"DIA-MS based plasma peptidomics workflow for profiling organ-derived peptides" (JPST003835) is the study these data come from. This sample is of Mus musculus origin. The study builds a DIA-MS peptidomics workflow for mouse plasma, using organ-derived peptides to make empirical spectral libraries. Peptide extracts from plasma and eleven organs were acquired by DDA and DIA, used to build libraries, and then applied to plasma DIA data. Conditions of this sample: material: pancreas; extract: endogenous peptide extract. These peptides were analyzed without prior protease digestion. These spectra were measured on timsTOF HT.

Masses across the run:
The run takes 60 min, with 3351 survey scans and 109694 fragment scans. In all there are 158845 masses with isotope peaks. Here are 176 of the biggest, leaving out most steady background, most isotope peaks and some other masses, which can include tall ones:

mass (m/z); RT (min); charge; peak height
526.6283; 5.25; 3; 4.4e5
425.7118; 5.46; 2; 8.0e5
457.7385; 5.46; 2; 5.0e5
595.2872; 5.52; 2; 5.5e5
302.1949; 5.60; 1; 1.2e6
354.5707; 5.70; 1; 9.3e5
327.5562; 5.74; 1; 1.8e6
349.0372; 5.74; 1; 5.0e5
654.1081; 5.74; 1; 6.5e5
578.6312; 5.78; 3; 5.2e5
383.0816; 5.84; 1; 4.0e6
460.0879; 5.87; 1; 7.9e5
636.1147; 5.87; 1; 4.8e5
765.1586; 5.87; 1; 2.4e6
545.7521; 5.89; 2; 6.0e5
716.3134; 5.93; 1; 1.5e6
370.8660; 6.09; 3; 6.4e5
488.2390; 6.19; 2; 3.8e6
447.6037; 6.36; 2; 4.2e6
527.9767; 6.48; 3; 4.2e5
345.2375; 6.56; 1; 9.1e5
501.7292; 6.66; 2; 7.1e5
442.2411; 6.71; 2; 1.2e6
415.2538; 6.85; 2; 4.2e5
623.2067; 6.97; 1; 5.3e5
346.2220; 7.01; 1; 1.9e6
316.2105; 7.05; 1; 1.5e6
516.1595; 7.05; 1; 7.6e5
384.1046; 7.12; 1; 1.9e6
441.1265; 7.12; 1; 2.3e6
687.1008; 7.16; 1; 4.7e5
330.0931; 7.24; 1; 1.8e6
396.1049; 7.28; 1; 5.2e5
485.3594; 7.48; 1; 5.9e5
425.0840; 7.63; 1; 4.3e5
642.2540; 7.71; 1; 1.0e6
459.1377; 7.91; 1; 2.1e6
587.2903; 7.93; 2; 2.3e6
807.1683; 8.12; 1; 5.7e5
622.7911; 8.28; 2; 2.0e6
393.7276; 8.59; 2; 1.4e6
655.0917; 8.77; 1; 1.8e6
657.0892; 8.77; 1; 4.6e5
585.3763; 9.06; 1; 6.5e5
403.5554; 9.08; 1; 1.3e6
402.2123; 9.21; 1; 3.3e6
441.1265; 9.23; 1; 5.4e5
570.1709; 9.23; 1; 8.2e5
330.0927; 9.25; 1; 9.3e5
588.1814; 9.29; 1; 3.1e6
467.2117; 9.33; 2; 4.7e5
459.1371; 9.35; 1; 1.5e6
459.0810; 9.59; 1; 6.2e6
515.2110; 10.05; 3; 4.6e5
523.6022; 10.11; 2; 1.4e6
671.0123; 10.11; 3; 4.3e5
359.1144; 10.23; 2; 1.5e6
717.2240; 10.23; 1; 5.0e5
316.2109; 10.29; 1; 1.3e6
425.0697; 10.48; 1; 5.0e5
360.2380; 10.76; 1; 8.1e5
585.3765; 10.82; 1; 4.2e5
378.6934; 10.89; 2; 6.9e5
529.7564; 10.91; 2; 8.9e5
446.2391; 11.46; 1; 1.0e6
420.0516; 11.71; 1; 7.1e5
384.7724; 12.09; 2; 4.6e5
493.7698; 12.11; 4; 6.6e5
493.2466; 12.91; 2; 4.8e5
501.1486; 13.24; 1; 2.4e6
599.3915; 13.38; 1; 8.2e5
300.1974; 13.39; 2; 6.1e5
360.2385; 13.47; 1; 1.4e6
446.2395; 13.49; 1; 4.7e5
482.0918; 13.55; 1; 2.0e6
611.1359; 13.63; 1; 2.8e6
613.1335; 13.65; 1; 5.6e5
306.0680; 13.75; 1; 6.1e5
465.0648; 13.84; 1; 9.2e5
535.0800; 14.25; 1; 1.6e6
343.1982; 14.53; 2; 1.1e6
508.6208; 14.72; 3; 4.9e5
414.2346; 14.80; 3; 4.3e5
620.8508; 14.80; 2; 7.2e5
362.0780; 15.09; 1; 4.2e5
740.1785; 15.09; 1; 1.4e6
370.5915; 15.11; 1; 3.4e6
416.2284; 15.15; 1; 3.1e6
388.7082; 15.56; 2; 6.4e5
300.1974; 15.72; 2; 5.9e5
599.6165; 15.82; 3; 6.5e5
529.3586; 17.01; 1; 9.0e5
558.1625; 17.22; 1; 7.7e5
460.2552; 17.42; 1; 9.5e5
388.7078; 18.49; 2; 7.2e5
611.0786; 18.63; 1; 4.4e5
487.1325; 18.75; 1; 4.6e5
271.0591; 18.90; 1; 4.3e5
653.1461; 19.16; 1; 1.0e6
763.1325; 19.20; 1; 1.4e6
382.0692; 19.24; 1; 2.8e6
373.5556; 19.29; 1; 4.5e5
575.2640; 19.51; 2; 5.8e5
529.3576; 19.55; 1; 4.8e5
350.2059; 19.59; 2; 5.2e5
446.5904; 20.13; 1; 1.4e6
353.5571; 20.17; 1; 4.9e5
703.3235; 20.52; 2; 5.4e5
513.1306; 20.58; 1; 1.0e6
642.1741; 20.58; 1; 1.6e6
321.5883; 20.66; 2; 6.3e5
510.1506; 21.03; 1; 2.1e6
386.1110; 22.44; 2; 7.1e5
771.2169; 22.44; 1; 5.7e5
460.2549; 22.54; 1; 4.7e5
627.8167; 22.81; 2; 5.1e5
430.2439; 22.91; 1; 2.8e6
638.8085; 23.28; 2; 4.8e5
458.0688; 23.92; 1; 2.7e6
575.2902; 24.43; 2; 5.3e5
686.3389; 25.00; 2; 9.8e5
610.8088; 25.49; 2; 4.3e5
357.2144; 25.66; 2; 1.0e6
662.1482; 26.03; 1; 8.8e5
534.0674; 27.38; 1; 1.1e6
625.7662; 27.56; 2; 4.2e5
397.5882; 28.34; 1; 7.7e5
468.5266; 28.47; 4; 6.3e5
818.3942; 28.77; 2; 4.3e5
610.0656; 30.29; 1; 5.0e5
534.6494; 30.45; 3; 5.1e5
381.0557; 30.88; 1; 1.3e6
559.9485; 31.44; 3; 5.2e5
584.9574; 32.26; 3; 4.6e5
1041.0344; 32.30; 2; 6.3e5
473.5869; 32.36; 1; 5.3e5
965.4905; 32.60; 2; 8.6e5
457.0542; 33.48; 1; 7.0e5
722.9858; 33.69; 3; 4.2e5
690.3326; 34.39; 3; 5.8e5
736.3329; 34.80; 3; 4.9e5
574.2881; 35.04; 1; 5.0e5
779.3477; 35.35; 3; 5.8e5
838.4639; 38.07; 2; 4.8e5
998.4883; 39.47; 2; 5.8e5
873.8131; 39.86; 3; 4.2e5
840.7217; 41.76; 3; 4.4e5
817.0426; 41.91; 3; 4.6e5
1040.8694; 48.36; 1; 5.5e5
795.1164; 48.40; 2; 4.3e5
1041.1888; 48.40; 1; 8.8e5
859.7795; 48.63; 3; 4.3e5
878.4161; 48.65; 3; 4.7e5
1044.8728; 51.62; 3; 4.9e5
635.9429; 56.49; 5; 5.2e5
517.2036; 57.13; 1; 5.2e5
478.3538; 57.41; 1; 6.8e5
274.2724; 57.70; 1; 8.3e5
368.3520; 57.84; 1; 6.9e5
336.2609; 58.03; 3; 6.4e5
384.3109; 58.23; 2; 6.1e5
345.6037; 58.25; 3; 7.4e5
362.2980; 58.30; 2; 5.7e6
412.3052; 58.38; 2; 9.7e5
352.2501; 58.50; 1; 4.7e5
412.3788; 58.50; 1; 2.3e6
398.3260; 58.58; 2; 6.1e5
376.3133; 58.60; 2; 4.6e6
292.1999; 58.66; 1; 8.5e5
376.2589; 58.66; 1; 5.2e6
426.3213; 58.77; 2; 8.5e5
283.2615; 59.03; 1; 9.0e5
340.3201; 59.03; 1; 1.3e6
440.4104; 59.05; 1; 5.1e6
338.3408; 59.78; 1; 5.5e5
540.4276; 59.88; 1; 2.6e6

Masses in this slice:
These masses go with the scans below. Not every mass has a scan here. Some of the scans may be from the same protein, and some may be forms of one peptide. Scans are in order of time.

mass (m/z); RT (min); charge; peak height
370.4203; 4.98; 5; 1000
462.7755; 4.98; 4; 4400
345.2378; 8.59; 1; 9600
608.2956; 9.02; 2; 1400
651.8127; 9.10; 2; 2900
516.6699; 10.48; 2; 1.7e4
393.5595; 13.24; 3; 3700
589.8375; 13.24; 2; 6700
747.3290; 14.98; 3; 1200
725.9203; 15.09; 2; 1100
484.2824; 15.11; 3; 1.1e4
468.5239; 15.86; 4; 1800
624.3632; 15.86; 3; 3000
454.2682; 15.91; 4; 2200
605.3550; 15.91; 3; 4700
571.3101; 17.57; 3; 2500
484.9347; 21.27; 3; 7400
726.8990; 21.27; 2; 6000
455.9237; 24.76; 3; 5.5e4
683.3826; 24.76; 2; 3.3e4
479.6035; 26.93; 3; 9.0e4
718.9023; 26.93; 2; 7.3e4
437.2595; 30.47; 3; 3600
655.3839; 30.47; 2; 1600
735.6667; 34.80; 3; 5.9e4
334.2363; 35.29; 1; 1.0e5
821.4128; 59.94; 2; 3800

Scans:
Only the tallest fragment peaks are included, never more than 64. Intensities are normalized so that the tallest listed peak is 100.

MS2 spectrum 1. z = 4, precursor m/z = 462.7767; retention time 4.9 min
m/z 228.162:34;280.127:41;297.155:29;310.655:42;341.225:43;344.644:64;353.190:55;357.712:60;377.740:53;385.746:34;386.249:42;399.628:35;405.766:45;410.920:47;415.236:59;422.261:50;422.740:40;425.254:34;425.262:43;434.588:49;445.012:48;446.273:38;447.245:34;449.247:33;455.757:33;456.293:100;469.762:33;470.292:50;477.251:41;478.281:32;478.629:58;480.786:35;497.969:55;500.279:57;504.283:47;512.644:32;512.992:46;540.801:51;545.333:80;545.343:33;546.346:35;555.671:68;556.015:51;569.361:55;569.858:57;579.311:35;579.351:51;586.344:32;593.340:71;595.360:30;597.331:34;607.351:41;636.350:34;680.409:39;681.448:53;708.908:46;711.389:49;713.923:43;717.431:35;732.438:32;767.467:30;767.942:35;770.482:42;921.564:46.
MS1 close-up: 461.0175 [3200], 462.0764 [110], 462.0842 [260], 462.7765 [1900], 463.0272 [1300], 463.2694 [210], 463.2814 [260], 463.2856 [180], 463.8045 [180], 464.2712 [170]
Proposed sequence: GQKTPAQKAPAPKAAGKKA
Reliability: 0.90
Assignments: 593.340 internal PAQKAP, 415.236 b4+, 478.629 y15+++, 569.858 y12++ isotope, 569.361 y12++, 711.389 b7+, 504.283 b10++, 708.908 y15-NH3++, 921.564 y10-NH3+, 770.482 y8+, 446.273 y14+++, 717.431 y15++, 767.942 y16++, 447.245 b9-NH3++, 385.746 y8++, 455.757 b9++, 545.343 y6+, 297.155 b3-NH3+

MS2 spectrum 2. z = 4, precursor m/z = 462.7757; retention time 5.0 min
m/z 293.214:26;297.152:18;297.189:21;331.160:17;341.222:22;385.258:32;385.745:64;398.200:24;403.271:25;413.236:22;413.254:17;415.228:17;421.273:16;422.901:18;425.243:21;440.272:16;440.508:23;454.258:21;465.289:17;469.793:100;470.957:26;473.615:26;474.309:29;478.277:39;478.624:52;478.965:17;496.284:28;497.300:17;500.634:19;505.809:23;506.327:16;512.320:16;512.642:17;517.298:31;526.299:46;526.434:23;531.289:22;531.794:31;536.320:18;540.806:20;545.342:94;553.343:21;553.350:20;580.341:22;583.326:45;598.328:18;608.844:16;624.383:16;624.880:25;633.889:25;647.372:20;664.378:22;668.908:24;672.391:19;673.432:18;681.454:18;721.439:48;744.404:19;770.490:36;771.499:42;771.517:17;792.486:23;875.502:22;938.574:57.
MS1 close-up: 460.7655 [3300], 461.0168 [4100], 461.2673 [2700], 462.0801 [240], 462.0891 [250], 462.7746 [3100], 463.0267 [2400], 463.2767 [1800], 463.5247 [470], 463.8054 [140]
The same precursor as scan 1 and at about the same time. Recurring here: that scan's b4+, y6+, y8+, y8++ and y15+++.
Proposed sequence: GQKTPAQKAPAPKAAGKKA
Reliability: 0.99
Assignments: 469.793 y10++, 545.342 y6+, 385.745 y8++, 938.574 y10+, 478.624 y15+++, 583.326 b6+, 770.490 y8+, 385.258 y4-H2O+, 474.309 y5+, 403.271 y4+, 624.880 y13-NH3++, 668.908 y14++, 398.200 b4-NH3+, 531.289 b11-NH3++, 553.350 internal PKAAGK, 673.432 y7+, 297.152 b3-NH3+, 536.320 internal PAPKAA, 415.228 b4+, 421.273 y9++

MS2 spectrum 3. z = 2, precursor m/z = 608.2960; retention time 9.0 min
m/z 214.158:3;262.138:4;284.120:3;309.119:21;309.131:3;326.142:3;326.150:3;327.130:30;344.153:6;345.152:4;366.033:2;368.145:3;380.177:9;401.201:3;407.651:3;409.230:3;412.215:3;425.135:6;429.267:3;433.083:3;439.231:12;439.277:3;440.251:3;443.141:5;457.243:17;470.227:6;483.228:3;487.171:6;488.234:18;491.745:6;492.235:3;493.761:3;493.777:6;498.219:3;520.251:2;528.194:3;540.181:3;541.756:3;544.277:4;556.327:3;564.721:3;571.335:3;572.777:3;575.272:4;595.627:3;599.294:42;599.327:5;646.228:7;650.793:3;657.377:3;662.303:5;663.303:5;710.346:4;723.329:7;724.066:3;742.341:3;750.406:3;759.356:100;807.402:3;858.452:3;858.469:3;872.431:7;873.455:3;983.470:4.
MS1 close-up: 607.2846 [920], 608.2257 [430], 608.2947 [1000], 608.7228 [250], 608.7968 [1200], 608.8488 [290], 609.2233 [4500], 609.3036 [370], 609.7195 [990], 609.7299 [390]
Proposed sequence: QSQLPSSPEDK
Reliability: 0.99
Assignments: 759.356 y7+, 599.294 p-H2O++, 327.130 b3-NH3+, 488.234 y4+, 457.243 b4+, 439.231 b4-H2O+, 380.177 y7++, 872.431 y8+, 491.745 y9-H2O++, 344.153 b3+, 470.227 y4-H2O+, 662.303 y6+, 262.138 y2+, 710.346 b7-H2O+, 575.272 y5+, 983.470 y9-NH3+, 544.277 y10++, 326.142 b3-H2O+, 498.219 internal PSSPE, 492.235 y9-NH3++, 807.402 b8-H2O+

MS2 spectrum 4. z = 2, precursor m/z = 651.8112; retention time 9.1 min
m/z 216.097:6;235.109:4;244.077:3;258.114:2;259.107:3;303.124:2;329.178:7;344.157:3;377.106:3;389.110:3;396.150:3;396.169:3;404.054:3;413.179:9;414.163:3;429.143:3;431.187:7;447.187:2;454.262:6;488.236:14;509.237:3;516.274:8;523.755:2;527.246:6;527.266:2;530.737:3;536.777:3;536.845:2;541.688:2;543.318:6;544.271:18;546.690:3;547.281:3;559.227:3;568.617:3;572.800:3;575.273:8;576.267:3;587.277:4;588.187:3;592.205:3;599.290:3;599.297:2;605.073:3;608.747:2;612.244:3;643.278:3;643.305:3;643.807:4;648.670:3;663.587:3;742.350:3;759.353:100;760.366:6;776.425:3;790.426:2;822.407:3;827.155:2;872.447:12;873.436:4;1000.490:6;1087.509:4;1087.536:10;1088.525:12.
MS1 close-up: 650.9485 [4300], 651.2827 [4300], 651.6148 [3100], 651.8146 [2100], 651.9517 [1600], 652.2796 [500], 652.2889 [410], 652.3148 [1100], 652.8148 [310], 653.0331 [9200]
Against scan 3, this peptide measures about 87.03 Da heavier. The peaks in common include scan 3's y4+, y5+, y7+ and y8+. Moved by the same mass: that scan's b3+ to 431.187 (b4+ here), b4+ to 544.271 (b5+ here).
Proposed sequence: SQSQLPSSPEDK
Reliability: 0.99
Assignments: 759.353 y7+, 544.271 b5+, 488.236 y4+, 872.447 y8+, 1087.536 y10+, 413.179 b4-H2O+, 575.273 y5+, 516.274 a5+, 431.187 b4+, 216.097 b2+, 527.246 b5-NH3+, 1000.490 y9+, 643.807 p-NH3++ isotope, 643.305 p-NH3++, 414.163 b4-NH3+, 344.157 internal QSQ, 599.290 y11-H2O++, 303.124 b3+

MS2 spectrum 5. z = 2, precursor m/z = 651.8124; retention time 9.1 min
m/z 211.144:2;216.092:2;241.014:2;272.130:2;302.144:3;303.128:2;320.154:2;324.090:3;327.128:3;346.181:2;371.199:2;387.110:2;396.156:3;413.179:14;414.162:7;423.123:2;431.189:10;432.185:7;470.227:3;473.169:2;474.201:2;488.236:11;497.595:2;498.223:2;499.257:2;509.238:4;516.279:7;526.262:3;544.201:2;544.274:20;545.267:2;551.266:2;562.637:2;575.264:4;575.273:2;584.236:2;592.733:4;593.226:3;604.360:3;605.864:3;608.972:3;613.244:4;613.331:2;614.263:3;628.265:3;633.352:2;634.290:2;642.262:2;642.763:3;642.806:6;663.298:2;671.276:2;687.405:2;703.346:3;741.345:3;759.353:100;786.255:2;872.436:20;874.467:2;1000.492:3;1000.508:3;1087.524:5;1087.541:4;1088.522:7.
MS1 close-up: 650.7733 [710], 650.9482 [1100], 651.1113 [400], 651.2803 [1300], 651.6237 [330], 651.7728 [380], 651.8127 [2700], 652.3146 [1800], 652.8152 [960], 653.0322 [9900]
Same precursor as scan 4 and at about the same time. The peaks in common include scan 4's b4+, b5+, y4+, y5+, y7+, y8+, y9+ and y10+.
Proposed sequence: SQSQLPSSPEDK
Reliability: 0.99
Assignments: 759.353 y7+, 872.436 y8+, 544.274 b5+, 413.179 b4-H2O+, 488.236 y4+, 431.189 b4+, 516.279 a5+, 414.162 b4-NH3+, 1088.522 y10+ isotope, 642.806 p-H2O++, 1087.524 y10+, 613.244 internal PSSPED, 575.264 y5+, 1000.492 y9+, 526.262 b5-H2O+, 741.345 y7-H2O+, 470.227 y4-H2O+, 498.223 internal PSSPE, 303.128 b3+, 211.144 internal LP

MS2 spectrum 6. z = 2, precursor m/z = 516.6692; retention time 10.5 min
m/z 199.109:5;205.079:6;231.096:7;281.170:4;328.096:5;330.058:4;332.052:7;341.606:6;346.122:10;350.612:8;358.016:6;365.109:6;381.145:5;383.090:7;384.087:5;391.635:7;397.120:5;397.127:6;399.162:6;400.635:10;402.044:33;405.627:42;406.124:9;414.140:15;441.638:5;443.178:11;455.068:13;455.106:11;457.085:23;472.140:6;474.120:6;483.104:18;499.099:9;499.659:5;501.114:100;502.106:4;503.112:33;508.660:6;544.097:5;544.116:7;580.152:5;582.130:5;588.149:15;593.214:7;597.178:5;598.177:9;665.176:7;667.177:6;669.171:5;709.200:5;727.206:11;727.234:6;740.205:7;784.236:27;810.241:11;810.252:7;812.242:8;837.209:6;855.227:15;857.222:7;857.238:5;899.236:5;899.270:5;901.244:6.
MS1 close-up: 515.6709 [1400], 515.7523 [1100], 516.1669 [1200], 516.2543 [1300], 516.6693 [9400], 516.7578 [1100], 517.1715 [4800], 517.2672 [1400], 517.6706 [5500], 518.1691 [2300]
Proposed sequence: no confident match

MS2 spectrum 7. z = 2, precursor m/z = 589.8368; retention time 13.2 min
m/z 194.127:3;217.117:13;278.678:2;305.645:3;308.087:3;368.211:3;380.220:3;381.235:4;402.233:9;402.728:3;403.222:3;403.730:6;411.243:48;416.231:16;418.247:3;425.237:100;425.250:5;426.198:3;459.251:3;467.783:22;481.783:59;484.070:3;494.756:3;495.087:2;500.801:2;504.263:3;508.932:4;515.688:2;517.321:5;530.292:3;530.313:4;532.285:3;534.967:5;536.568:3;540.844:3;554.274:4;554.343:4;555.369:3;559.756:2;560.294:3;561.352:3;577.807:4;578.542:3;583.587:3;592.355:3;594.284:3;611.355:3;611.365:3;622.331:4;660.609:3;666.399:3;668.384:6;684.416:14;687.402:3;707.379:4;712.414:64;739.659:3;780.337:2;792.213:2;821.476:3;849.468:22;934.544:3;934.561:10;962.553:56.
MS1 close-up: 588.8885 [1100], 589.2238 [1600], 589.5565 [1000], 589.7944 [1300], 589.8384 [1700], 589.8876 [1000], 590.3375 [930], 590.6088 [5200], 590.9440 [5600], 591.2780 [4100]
Proposed sequence: VRAGAVGTHLPT
Reliability: 0.99
Assignments: 425.237 b9++, 712.414 b8+, 481.783 b10++, 962.553 b10+, 849.468 b9+, 416.231 b9-H2O++, 684.416 a8+, 217.117 y2+, 934.561 a10+, 530.313 b11++, 554.343 b6+, 611.365 b7+, 821.476 a9+

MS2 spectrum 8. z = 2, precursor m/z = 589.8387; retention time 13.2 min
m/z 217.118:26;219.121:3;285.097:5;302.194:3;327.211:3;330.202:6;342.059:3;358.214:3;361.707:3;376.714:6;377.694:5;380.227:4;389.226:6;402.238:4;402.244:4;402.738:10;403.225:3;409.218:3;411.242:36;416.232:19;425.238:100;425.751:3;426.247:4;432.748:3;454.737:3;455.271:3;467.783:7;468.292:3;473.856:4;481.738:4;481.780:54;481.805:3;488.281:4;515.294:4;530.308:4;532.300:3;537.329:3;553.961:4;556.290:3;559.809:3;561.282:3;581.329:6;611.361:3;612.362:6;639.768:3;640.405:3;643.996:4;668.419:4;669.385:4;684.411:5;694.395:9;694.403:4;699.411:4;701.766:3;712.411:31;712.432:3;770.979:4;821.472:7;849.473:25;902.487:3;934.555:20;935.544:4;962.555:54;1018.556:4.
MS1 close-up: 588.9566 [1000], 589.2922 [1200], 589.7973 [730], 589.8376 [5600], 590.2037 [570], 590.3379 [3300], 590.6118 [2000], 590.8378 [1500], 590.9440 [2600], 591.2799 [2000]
The same precursor as scan 7 and at about the same time. Recurring here: that scan's b7+, b8+, b9+, b9++, b10+, b10++, b11++ and y2+.
Proposed sequence: VRAGAVGTHLPT
Reliability: 0.99
Assignments: 425.238 b9++, 481.780 b10++, 962.555 b10+, 712.411 b8+, 217.118 y2+, 849.473 b9+, 934.555 a10+, 416.232 b9-H2O++, 821.472 a9+, 330.202 y3+, 581.329 p-NH3++, 684.411 a8+, 694.403 b8-H2O+, 530.308 b11++, 409.218 internal GTHL, 611.361 b7+, 327.211 b3+, 455.271 b5+

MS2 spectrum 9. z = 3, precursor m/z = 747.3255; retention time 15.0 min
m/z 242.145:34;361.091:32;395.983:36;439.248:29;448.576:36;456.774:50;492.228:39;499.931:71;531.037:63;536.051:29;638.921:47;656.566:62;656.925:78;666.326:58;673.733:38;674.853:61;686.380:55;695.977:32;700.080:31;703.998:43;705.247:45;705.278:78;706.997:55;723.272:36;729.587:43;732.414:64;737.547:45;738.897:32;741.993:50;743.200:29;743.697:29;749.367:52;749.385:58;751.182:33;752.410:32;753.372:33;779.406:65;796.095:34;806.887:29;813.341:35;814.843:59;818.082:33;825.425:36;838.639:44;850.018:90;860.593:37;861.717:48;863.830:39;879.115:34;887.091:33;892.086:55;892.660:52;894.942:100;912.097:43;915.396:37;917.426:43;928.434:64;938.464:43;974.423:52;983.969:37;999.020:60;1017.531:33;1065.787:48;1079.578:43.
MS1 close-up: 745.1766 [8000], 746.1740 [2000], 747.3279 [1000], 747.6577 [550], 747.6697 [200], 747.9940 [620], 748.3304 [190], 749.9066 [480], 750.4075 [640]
Proposed sequence: unassigned

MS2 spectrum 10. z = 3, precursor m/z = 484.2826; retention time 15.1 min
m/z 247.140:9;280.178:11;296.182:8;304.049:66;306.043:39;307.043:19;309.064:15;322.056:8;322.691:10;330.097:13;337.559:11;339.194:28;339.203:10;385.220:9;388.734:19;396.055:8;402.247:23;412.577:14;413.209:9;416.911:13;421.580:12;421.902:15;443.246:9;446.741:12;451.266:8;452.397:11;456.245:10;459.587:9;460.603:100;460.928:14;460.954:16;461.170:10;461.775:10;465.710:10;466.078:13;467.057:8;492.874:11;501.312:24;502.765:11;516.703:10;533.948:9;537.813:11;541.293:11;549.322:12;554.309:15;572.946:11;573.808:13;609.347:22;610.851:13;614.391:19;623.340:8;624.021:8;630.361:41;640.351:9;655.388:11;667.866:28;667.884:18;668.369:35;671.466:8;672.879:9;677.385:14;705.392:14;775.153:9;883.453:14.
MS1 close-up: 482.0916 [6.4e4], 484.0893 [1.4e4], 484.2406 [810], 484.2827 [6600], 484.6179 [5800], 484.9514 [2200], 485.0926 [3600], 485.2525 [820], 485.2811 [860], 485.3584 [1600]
Proposed sequence: VFRRYVEVGRVA
Reliability: 0.90
Assignments: 630.361 y6+, 668.369 y11-NH3++ isotope, 667.866 y11-NH3++, 501.312 y5+, 402.247 y4+, 705.392 b5-NH3+, 446.741 y8++, 280.178 b4++, 247.140 b2+, 385.220 y4-NH3+, 672.879 b11-NH3++, 623.340 b10-NH3++

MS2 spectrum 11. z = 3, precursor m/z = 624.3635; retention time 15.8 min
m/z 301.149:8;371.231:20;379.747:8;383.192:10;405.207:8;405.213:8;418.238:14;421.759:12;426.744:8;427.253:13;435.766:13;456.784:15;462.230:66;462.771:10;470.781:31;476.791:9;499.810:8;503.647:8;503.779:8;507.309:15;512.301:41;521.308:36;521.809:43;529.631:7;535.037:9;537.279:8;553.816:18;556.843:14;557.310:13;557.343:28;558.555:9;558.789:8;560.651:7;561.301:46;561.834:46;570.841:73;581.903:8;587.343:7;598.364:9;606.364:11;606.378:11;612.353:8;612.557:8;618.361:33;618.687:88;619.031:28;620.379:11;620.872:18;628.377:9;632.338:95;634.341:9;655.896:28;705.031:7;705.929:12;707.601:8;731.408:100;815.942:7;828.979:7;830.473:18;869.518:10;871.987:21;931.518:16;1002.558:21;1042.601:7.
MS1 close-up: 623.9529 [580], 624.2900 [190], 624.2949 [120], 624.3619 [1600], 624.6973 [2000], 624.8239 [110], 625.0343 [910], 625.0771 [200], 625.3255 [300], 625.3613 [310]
Proposed sequence: KSQGKVLQATVVAVGSGGKG
Reliability: 0.99
Assignments: 731.408 y9+, 632.338 y8+, 618.687 p-NH3+++, 570.841 b11++, 462.230 y6+, 561.834 b11-H2O++, 561.301 y7+, 521.809 b10++ isotope, 512.301 b10-H2O++, 521.308 b10++, 618.361 p-H2O+++, 470.781 b9++, 655.896 b13++, 871.987 y19++, 1002.558 y12+, 371.231 b7++, 830.473 y10+, 931.518 y11+, 620.379 b12++, 869.518 b8+, 628.377 b6+, 405.207 y5+, 426.744 b8-NH3++, 301.149 y4-NH3+

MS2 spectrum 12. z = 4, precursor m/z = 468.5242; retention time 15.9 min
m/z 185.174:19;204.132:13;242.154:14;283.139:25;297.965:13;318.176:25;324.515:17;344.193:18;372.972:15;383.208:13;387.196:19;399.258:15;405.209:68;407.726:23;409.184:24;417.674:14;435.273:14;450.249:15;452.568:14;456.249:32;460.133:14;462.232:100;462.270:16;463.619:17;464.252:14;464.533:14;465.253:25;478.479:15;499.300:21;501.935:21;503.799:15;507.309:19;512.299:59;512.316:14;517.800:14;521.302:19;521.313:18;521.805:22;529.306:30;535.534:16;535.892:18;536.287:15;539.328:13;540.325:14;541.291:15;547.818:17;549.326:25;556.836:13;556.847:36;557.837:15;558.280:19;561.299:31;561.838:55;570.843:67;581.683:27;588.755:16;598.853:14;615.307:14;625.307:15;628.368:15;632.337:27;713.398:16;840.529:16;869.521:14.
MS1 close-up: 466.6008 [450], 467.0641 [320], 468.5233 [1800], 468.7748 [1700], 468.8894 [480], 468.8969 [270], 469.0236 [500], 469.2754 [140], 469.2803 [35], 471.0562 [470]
Same neutral mass as scan 11, at another charge and at about the same time. Shared peaks include scan 11's b6+, b8+, b10++, b11++, y5+, y6+, y7+ and y8+.
Proposed sequence: KSQGKVLQATVVAVGSGGKG
Reliability: 0.99
Assignments: 462.232 y6+, 405.209 y5+, 570.843 b11++, 512.299 b10-H2O++, 561.838 b11-H2O++, 561.299 y7+, 529.306 b5+, 632.337 y8+, 318.176 y4+, 521.805 b10++ isotope, 387.196 y5-H2O+, 521.302 b10++, 344.193 b3+, 713.398 y9-H2O+, 462.270 b9-NH3++, 628.368 b6+, 869.521 b8+, 615.307 y8-NH3+, 383.208 b4-H2O+, 204.132 y2+

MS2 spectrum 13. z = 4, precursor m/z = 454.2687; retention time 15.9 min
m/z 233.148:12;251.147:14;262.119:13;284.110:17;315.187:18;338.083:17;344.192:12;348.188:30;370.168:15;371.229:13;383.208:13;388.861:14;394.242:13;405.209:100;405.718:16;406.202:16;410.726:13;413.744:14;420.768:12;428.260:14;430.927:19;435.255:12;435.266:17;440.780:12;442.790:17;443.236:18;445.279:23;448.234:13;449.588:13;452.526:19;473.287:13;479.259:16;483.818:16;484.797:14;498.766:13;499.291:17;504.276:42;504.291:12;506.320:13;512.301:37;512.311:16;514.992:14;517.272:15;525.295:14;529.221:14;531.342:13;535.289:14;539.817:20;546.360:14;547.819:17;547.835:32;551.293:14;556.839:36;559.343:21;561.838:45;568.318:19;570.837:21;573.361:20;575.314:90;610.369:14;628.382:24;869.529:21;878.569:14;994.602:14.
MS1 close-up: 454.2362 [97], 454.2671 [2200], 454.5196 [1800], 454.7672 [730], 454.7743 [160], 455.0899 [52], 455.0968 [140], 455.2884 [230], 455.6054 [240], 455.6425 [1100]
Compared with scan 12, this peptide measures about 57.02 Da lighter. Recurring here: that scan's b3+, b6+, b8+ and b11++. Shifted by that mass: that scan's y5+ to 348.188 (y4+ here), y6+ to 405.209 (y5+ here), y7+ to 504.276 (y6+ here), y8+ to 575.314 (y7+ here).
Proposed sequence: KSQGKVLQATVVAVGSGGK
Reliability: 0.99
Assignments: 405.209 y5+, 575.314 y7+, 561.838 b11-H2O++, 504.276 y6+, 512.301 b10-H2O++, 348.188 y4+, 628.382 b6+, 869.529 b8+, 570.837 b11++, 435.266 b8++, 610.369 b6-H2O+, 383.208 b4-H2O+, 371.229 b7++, 344.192 b3+

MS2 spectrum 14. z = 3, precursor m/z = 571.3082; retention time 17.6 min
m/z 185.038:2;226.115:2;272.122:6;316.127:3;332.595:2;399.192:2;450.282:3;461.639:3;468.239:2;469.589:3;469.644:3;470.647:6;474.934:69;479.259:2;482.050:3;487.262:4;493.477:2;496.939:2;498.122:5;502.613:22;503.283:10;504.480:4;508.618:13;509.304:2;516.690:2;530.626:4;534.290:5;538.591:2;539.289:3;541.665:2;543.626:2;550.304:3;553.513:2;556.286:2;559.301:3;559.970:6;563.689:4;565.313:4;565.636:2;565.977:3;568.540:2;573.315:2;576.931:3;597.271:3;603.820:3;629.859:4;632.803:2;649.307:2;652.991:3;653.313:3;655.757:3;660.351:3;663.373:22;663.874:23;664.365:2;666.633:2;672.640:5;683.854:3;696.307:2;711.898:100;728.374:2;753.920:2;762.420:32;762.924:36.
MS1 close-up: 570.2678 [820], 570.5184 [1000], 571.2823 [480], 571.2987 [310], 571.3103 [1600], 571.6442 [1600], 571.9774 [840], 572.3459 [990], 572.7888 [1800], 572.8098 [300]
Proposed sequence: STTPGGTRIIYDRKF
Reliability: 0.90
Assignments: 711.898 y12++, 474.934 y12+++, 762.924 y13++ isotope, 762.420 y13++, 663.874 y11++ isotope, 663.373 y11++, 508.618 y13+++, 272.122 b3-H2O+, 565.313 y4+, 450.282 y3+, 565.636 p-NH3+++, 753.920 y13-NH3++, 728.374 y5+

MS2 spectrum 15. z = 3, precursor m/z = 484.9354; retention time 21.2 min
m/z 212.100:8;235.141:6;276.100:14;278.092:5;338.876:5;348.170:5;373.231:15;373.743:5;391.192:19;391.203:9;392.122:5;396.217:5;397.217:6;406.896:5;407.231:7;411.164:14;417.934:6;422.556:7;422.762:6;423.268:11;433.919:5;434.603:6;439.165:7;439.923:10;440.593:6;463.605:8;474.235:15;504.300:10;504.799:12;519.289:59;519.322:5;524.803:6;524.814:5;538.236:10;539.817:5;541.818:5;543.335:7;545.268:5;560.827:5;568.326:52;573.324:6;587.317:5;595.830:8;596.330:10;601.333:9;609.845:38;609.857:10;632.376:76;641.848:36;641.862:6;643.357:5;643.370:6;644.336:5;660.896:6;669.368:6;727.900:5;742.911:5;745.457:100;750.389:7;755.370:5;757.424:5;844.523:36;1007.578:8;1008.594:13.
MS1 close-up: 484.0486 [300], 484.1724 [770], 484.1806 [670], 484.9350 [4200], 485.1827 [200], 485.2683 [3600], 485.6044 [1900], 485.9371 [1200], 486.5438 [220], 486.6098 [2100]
Proposed sequence: AVM[Oxidation]GAYVLLKRES
Reliability: 0.99
Assignments: 745.457 y6+, 632.376 y5+, 519.289 y4+, 568.326 y10++, 609.845 y11-CH4SO++, 844.523 y7+, 641.848 y11++, 391.192 y3+, 373.231 y6++, 276.100 internal M[Oxidation]GA, 504.799 y8++ isotope, 504.300 y8++, 609.857 b11++, 601.333 b11-NH3++, 463.605 p-CH4SO+++, 1007.578 y8+, 439.165 internal M[Oxidation]GAY, 422.762 y7++, 539.817 y9++, 545.268 b6-CH4SO+, 757.424 b8-CH4SO+, 644.336 b7-CH4SO+

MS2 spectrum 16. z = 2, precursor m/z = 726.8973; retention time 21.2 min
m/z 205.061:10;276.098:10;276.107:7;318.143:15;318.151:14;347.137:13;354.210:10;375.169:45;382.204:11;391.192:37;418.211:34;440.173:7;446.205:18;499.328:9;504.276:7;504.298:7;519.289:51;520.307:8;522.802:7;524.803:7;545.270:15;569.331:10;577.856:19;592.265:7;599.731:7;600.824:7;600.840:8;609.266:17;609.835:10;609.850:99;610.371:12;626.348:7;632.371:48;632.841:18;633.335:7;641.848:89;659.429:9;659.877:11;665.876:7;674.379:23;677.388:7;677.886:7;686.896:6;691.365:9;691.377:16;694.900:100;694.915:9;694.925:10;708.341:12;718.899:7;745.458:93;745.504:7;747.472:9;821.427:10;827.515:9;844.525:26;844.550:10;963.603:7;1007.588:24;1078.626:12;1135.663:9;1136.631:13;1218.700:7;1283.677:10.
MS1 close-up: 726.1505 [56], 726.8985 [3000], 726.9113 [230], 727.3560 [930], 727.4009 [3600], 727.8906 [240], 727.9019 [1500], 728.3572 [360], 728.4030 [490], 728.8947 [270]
Same neutral mass as scan 15, at another charge and at about the same time. Shared peaks include scan 15's y3+, y4+, y5+, y6+, y7+, y8+, y8++ and y11++.
Proposed sequence: AVM[Oxidation]GAYVLLKRES
Reliability: 0.99
Assignments: 694.900 p-CH4SO++, 609.850 b11++, 745.458 y6+, 641.848 y11++, 519.289 y4+, 632.371 y5+, 375.169 b4+, 391.192 y3+, 418.211 a5+, 844.525 y7+, 1007.588 y8+, 674.379 b12++, 632.841 y11-H2O++, 446.205 b5+, 609.266 b6+, 691.377 y12++, 545.270 b6-CH4SO+, 318.151 b3+, 708.341 b7+, 1078.626 y9+, 821.427 b8+, 1135.663 y10+, 600.840 b11-H2O++, 522.802 b10-H2O++, 504.298 y8++, 633.335 y11-NH3++, 1218.700 b11+

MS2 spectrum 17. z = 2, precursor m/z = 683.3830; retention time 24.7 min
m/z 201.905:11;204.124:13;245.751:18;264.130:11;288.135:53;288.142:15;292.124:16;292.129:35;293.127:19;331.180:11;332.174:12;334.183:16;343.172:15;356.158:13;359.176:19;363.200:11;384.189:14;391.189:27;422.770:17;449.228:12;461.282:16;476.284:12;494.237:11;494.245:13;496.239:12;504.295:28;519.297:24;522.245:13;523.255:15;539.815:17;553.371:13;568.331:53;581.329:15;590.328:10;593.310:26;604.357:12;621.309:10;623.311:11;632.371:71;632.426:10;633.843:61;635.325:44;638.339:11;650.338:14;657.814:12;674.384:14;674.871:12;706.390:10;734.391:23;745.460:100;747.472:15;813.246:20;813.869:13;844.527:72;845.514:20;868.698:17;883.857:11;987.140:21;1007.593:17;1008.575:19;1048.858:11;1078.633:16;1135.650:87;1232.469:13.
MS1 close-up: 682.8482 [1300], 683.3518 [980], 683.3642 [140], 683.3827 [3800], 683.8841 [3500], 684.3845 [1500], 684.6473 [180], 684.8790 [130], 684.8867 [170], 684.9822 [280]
Relative to scan 16, this peptide measures about 87.03 Da lighter. Recurring here: scan 16's y4+, y5+, y6+, y7+, y8+, y8++, y9+ and y10+. Moved by the same mass: that scan's b4+ to 288.135 (b3+ here), b5+ to 359.176 (b4+ here), b6+ to 522.245 (b5+ here), b7+ to 621.309 (b6+ here), b8+ to 734.391 (b7+ here).
Proposed sequence: VMGAYVLLKRES
Reliability: 0.99
Assignments: 745.460 y6+, 1135.650 y10+, 844.527 y7+, 632.371 y5+, 633.843 y11++, 288.135 b3+, 568.331 y10++, 292.129 internal GAY, 504.295 y8++, 391.189 y3+, 593.310 a6+, 519.297 y4+, 734.391 b7+, 359.176 b4+, 1007.593 y8+, 422.770 y7++, 539.815 y9++, 1078.633 y9+, 674.384 p-H2O++, 494.245 a5+, 522.245 b5+, 674.871 p-NH3++, 331.180 a4+, 621.309 b6+

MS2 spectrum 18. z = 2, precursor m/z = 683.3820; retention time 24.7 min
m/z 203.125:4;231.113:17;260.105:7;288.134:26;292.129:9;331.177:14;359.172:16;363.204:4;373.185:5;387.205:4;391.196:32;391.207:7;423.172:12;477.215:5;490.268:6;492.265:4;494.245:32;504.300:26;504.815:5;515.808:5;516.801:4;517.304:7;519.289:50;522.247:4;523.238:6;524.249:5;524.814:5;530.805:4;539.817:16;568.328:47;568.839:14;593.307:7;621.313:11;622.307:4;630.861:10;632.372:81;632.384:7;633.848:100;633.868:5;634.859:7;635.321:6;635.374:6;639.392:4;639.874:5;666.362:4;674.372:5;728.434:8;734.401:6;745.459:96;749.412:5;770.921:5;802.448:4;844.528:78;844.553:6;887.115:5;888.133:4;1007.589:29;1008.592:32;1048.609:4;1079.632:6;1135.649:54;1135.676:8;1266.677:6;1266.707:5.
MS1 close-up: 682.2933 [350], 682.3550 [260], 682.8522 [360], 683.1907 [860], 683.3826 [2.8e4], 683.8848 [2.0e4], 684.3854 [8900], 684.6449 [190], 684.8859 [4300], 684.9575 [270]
The same precursor as scan 17 and at about the same time. Recurring here: scan 17's y6+, y7+, y8+, y8++, y9++, y10+, y10++ and y11++.
Proposed sequence: VMGAYVLLKRES
Reliability: 0.99
Assignments: 633.848 y11++, 745.459 y6+, 632.372 y5+, 844.528 y7+, 1135.649 y10+, 519.289 y4+, 568.328 y10++, 1008.592 y8+ isotope, 391.196 y3+, 1007.589 y8+, 504.300 y8++, 288.134 b3+, 231.113 b2+, 359.172 b4+, 539.817 y9++, 423.172 internal MGAY, 621.313 b6+, 630.861 b11++, 292.129 internal GAY, 728.434 y6-NH3+, 260.105 internal MGA, 1266.677 y11+, 674.372 p-H2O++, 373.185 y3-H2O+, 203.125 a2+, 530.805 y9-H2O++

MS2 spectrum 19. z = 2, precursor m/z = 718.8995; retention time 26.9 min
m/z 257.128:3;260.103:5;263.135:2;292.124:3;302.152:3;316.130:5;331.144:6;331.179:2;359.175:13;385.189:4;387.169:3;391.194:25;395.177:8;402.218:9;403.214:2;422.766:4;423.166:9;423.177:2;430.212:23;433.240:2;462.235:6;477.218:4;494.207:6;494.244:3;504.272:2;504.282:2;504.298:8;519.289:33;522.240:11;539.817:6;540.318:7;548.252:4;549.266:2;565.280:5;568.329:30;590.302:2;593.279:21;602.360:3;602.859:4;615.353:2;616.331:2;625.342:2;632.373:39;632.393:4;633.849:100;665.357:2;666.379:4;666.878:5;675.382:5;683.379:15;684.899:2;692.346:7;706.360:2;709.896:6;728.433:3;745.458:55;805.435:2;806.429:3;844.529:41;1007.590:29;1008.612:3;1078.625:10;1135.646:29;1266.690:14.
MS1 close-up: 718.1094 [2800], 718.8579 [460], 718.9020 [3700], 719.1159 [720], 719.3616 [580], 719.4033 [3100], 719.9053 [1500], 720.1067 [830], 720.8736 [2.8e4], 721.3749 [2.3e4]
Relative to scan 16, this peptide measures about 16.00 Da lighter. Recurring here: scan 16's y4+, y5+, y6+, y7+, y8+, y8++, y9+ and y10+. Shifted by that mass: scan 16's b3+ to 302.152, b4+ to 359.175, b5+ to 430.212, b6+ to 593.279, b7+ to 692.346.
Proposed sequence: AVMGAYVLLKRES
Reliability: 0.99
Assignments: 633.849 y11++, 745.458 y6+, 844.529 y7+, 632.373 y5+, 519.289 y4+, 568.329 y10++, 1007.590 y8+, 1135.646 y10+, 391.194 y3+, 430.212 b5+, 593.279 b6+, 683.379 y12++, 1266.690 y11+, 359.175 b4+, 1078.625 y9+, 402.218 a5+, 504.298 y8++, 692.346 b7+, 540.318 y9++ isotope, 539.817 y9++, 709.896 p-H2O++, 565.280 a6+, 666.878 b12++ isotope, 666.379 b12++, 422.766 y7++, 728.433 y6-NH3+, 302.152 b3+, 805.435 b8+, 331.179 a4+, 615.353 y5-NH3+

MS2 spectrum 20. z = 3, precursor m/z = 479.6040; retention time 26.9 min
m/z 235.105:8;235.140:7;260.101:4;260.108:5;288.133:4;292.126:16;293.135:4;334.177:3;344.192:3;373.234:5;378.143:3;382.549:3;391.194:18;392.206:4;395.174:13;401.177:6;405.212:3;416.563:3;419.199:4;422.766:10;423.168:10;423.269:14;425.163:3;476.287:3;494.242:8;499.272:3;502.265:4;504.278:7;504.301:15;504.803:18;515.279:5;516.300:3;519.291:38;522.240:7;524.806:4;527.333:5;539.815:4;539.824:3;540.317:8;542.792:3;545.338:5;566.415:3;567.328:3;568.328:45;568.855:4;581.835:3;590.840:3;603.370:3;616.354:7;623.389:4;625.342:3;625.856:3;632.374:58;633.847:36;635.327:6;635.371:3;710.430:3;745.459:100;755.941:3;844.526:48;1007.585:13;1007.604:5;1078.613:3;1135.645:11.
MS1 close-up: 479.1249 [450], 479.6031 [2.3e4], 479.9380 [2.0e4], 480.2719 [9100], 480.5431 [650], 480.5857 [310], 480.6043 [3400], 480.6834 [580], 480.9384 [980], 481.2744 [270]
Same neutral mass as scan 19, in a different charge state and at about the same time. Recurring here: scan 19's y7++, y8+, y8++, y9+, y9++, y10+, y10++ and y11++.
Proposed sequence: AVMGAYVLLKRES
Reliability: 0.99
Assignments: 745.459 y6+, 632.374 y5+, 844.526 y7+, 568.328 y10++, 519.291 y4+, 633.847 y11++, 391.194 y3+, 504.803 y8++ isotope, 504.301 y8++, 1007.585 y8+, 1135.645 y10+, 423.168 internal MGAY, 422.766 y7++, 373.234 y6++, 527.333 internal LKRE, 260.108 internal MGA, 502.265 y4-NH3+, 539.815 y9++, 625.342 y11-NH3++, 1078.613 y9+, 334.177 internal AYV

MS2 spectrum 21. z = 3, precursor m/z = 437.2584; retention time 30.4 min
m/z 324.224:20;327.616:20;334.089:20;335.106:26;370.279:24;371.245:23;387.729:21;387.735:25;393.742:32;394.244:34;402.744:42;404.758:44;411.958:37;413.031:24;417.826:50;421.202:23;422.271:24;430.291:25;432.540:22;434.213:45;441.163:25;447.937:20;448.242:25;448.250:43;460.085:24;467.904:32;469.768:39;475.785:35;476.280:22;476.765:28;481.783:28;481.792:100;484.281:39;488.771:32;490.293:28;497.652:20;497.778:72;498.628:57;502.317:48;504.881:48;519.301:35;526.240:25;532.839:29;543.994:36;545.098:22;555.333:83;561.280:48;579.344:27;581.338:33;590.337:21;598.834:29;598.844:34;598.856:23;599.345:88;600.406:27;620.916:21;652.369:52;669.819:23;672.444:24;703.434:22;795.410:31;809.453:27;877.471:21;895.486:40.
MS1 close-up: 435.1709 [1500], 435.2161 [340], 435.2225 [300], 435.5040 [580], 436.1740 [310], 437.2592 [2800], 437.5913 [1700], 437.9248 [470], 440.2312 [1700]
Proposed sequence: ISFGPHAGKLVAI
Reliability: 0.99
Assignments: 481.792 y10++, 555.333 y11++, 404.758 y8++, 895.486 b9+, 598.844 y12++, 600.406 y6+, 448.242 b9++, 590.337 y12-NH3++, 877.471 b9-H2O+

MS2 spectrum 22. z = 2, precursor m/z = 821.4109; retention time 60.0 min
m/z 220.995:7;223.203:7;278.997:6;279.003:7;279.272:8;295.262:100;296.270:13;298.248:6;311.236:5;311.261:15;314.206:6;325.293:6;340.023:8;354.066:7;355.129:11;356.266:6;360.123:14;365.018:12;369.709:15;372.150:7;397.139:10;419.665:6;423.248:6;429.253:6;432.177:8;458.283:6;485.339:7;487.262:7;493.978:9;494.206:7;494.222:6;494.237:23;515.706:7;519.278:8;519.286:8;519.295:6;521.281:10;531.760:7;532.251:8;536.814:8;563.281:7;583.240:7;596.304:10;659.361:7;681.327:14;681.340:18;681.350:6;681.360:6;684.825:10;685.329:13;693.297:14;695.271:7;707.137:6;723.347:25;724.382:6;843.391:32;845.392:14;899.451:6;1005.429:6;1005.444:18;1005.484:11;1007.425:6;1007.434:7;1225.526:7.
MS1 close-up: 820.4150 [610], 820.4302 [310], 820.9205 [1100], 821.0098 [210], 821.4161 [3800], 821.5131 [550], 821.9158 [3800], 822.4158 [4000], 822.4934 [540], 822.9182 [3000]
Proposed sequence: unassigned

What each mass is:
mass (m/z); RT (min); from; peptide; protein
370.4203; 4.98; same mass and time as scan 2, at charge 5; GQKTPAQKAPAPKAAGKKA; Rpl14
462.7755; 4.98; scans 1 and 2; GQKTPAQKAPAPKAAGKKA; Rpl14
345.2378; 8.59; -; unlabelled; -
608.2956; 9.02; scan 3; QSQLPSSPEDK; Eif4ebp1
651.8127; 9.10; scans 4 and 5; SQSQLPSSPEDK; Eif4ebp1
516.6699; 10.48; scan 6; unlabelled; -
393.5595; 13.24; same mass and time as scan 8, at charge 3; VRAGAVGTHLPT; Sec11c
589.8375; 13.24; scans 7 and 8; VRAGAVGTHLPT; Sec11c
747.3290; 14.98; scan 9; unlabelled; -
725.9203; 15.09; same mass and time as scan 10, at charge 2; VFRRYVEVGRVA; Rpl14
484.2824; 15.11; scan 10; VFRRYVEVGRVA; Rpl14
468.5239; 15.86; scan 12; KSQGKVLQATVVAVGSGGKG; Hspe1
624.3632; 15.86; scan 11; KSQGKVLQATVVAVGSGGKG; Hspe1
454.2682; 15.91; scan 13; KSQGKVLQATVVAVGSGGK; Hspe1
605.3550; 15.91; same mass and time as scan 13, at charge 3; KSQGKVLQATVVAVGSGGK; Hspe1
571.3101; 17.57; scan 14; STTPGGTRIIYDRKF; Eif4ebp1 (or a close relative)
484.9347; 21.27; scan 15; AVM[Oxidation]GAYVLLKRES; Sec11c
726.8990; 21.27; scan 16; AVM[Oxidation]GAYVLLKRES; Sec11c
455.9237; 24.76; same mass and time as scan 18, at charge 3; VMGAYVLLKRES; Sec11c
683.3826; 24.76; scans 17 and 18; VMGAYVLLKRES; Sec11c
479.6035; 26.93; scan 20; AVMGAYVLLKRES; Sec11c
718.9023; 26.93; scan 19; AVMGAYVLLKRES; Sec11c
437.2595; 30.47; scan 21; ISFGPHAGKLVAI; Rpl14
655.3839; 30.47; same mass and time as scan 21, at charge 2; ISFGPHAGKLVAI; Rpl14
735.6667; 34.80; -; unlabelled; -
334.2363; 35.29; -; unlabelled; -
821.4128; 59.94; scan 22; unlabelled; -

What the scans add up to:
- Scans 1, 2, 10 and 21: 3 peptides of Large ribosomal subunit protein eL14 (Rpl14, Q9CR57). These scans cover residues 2-13, 15-27 and 199-217 of its 217 residues.
- Scans 3, 4, 5 and 14: 3 peptides of Eukaryotic translation initiation factor 4E-binding protein 1 (Eif4ebp1, Q60876). These scans cover residues 43-57 and 93-104 of its 117 residues. 1 of the peptides could also come from a close relative.
- Scans 7, 8, 15, 16, 17, 18, 19 and 20: 3 peptides of Signal peptidase complex catalytic subunit SEC11C (Sec11c, Q9D8V7). These scans cover residues 2-13 and 180-192 of its 192 residues.
- Scans 11, 12 and 13: 2 peptides of 10 kDa heat shock protein, mitochondrial (Hspe1, Q64433). These scans cover residues 36-55 of its 102 residues.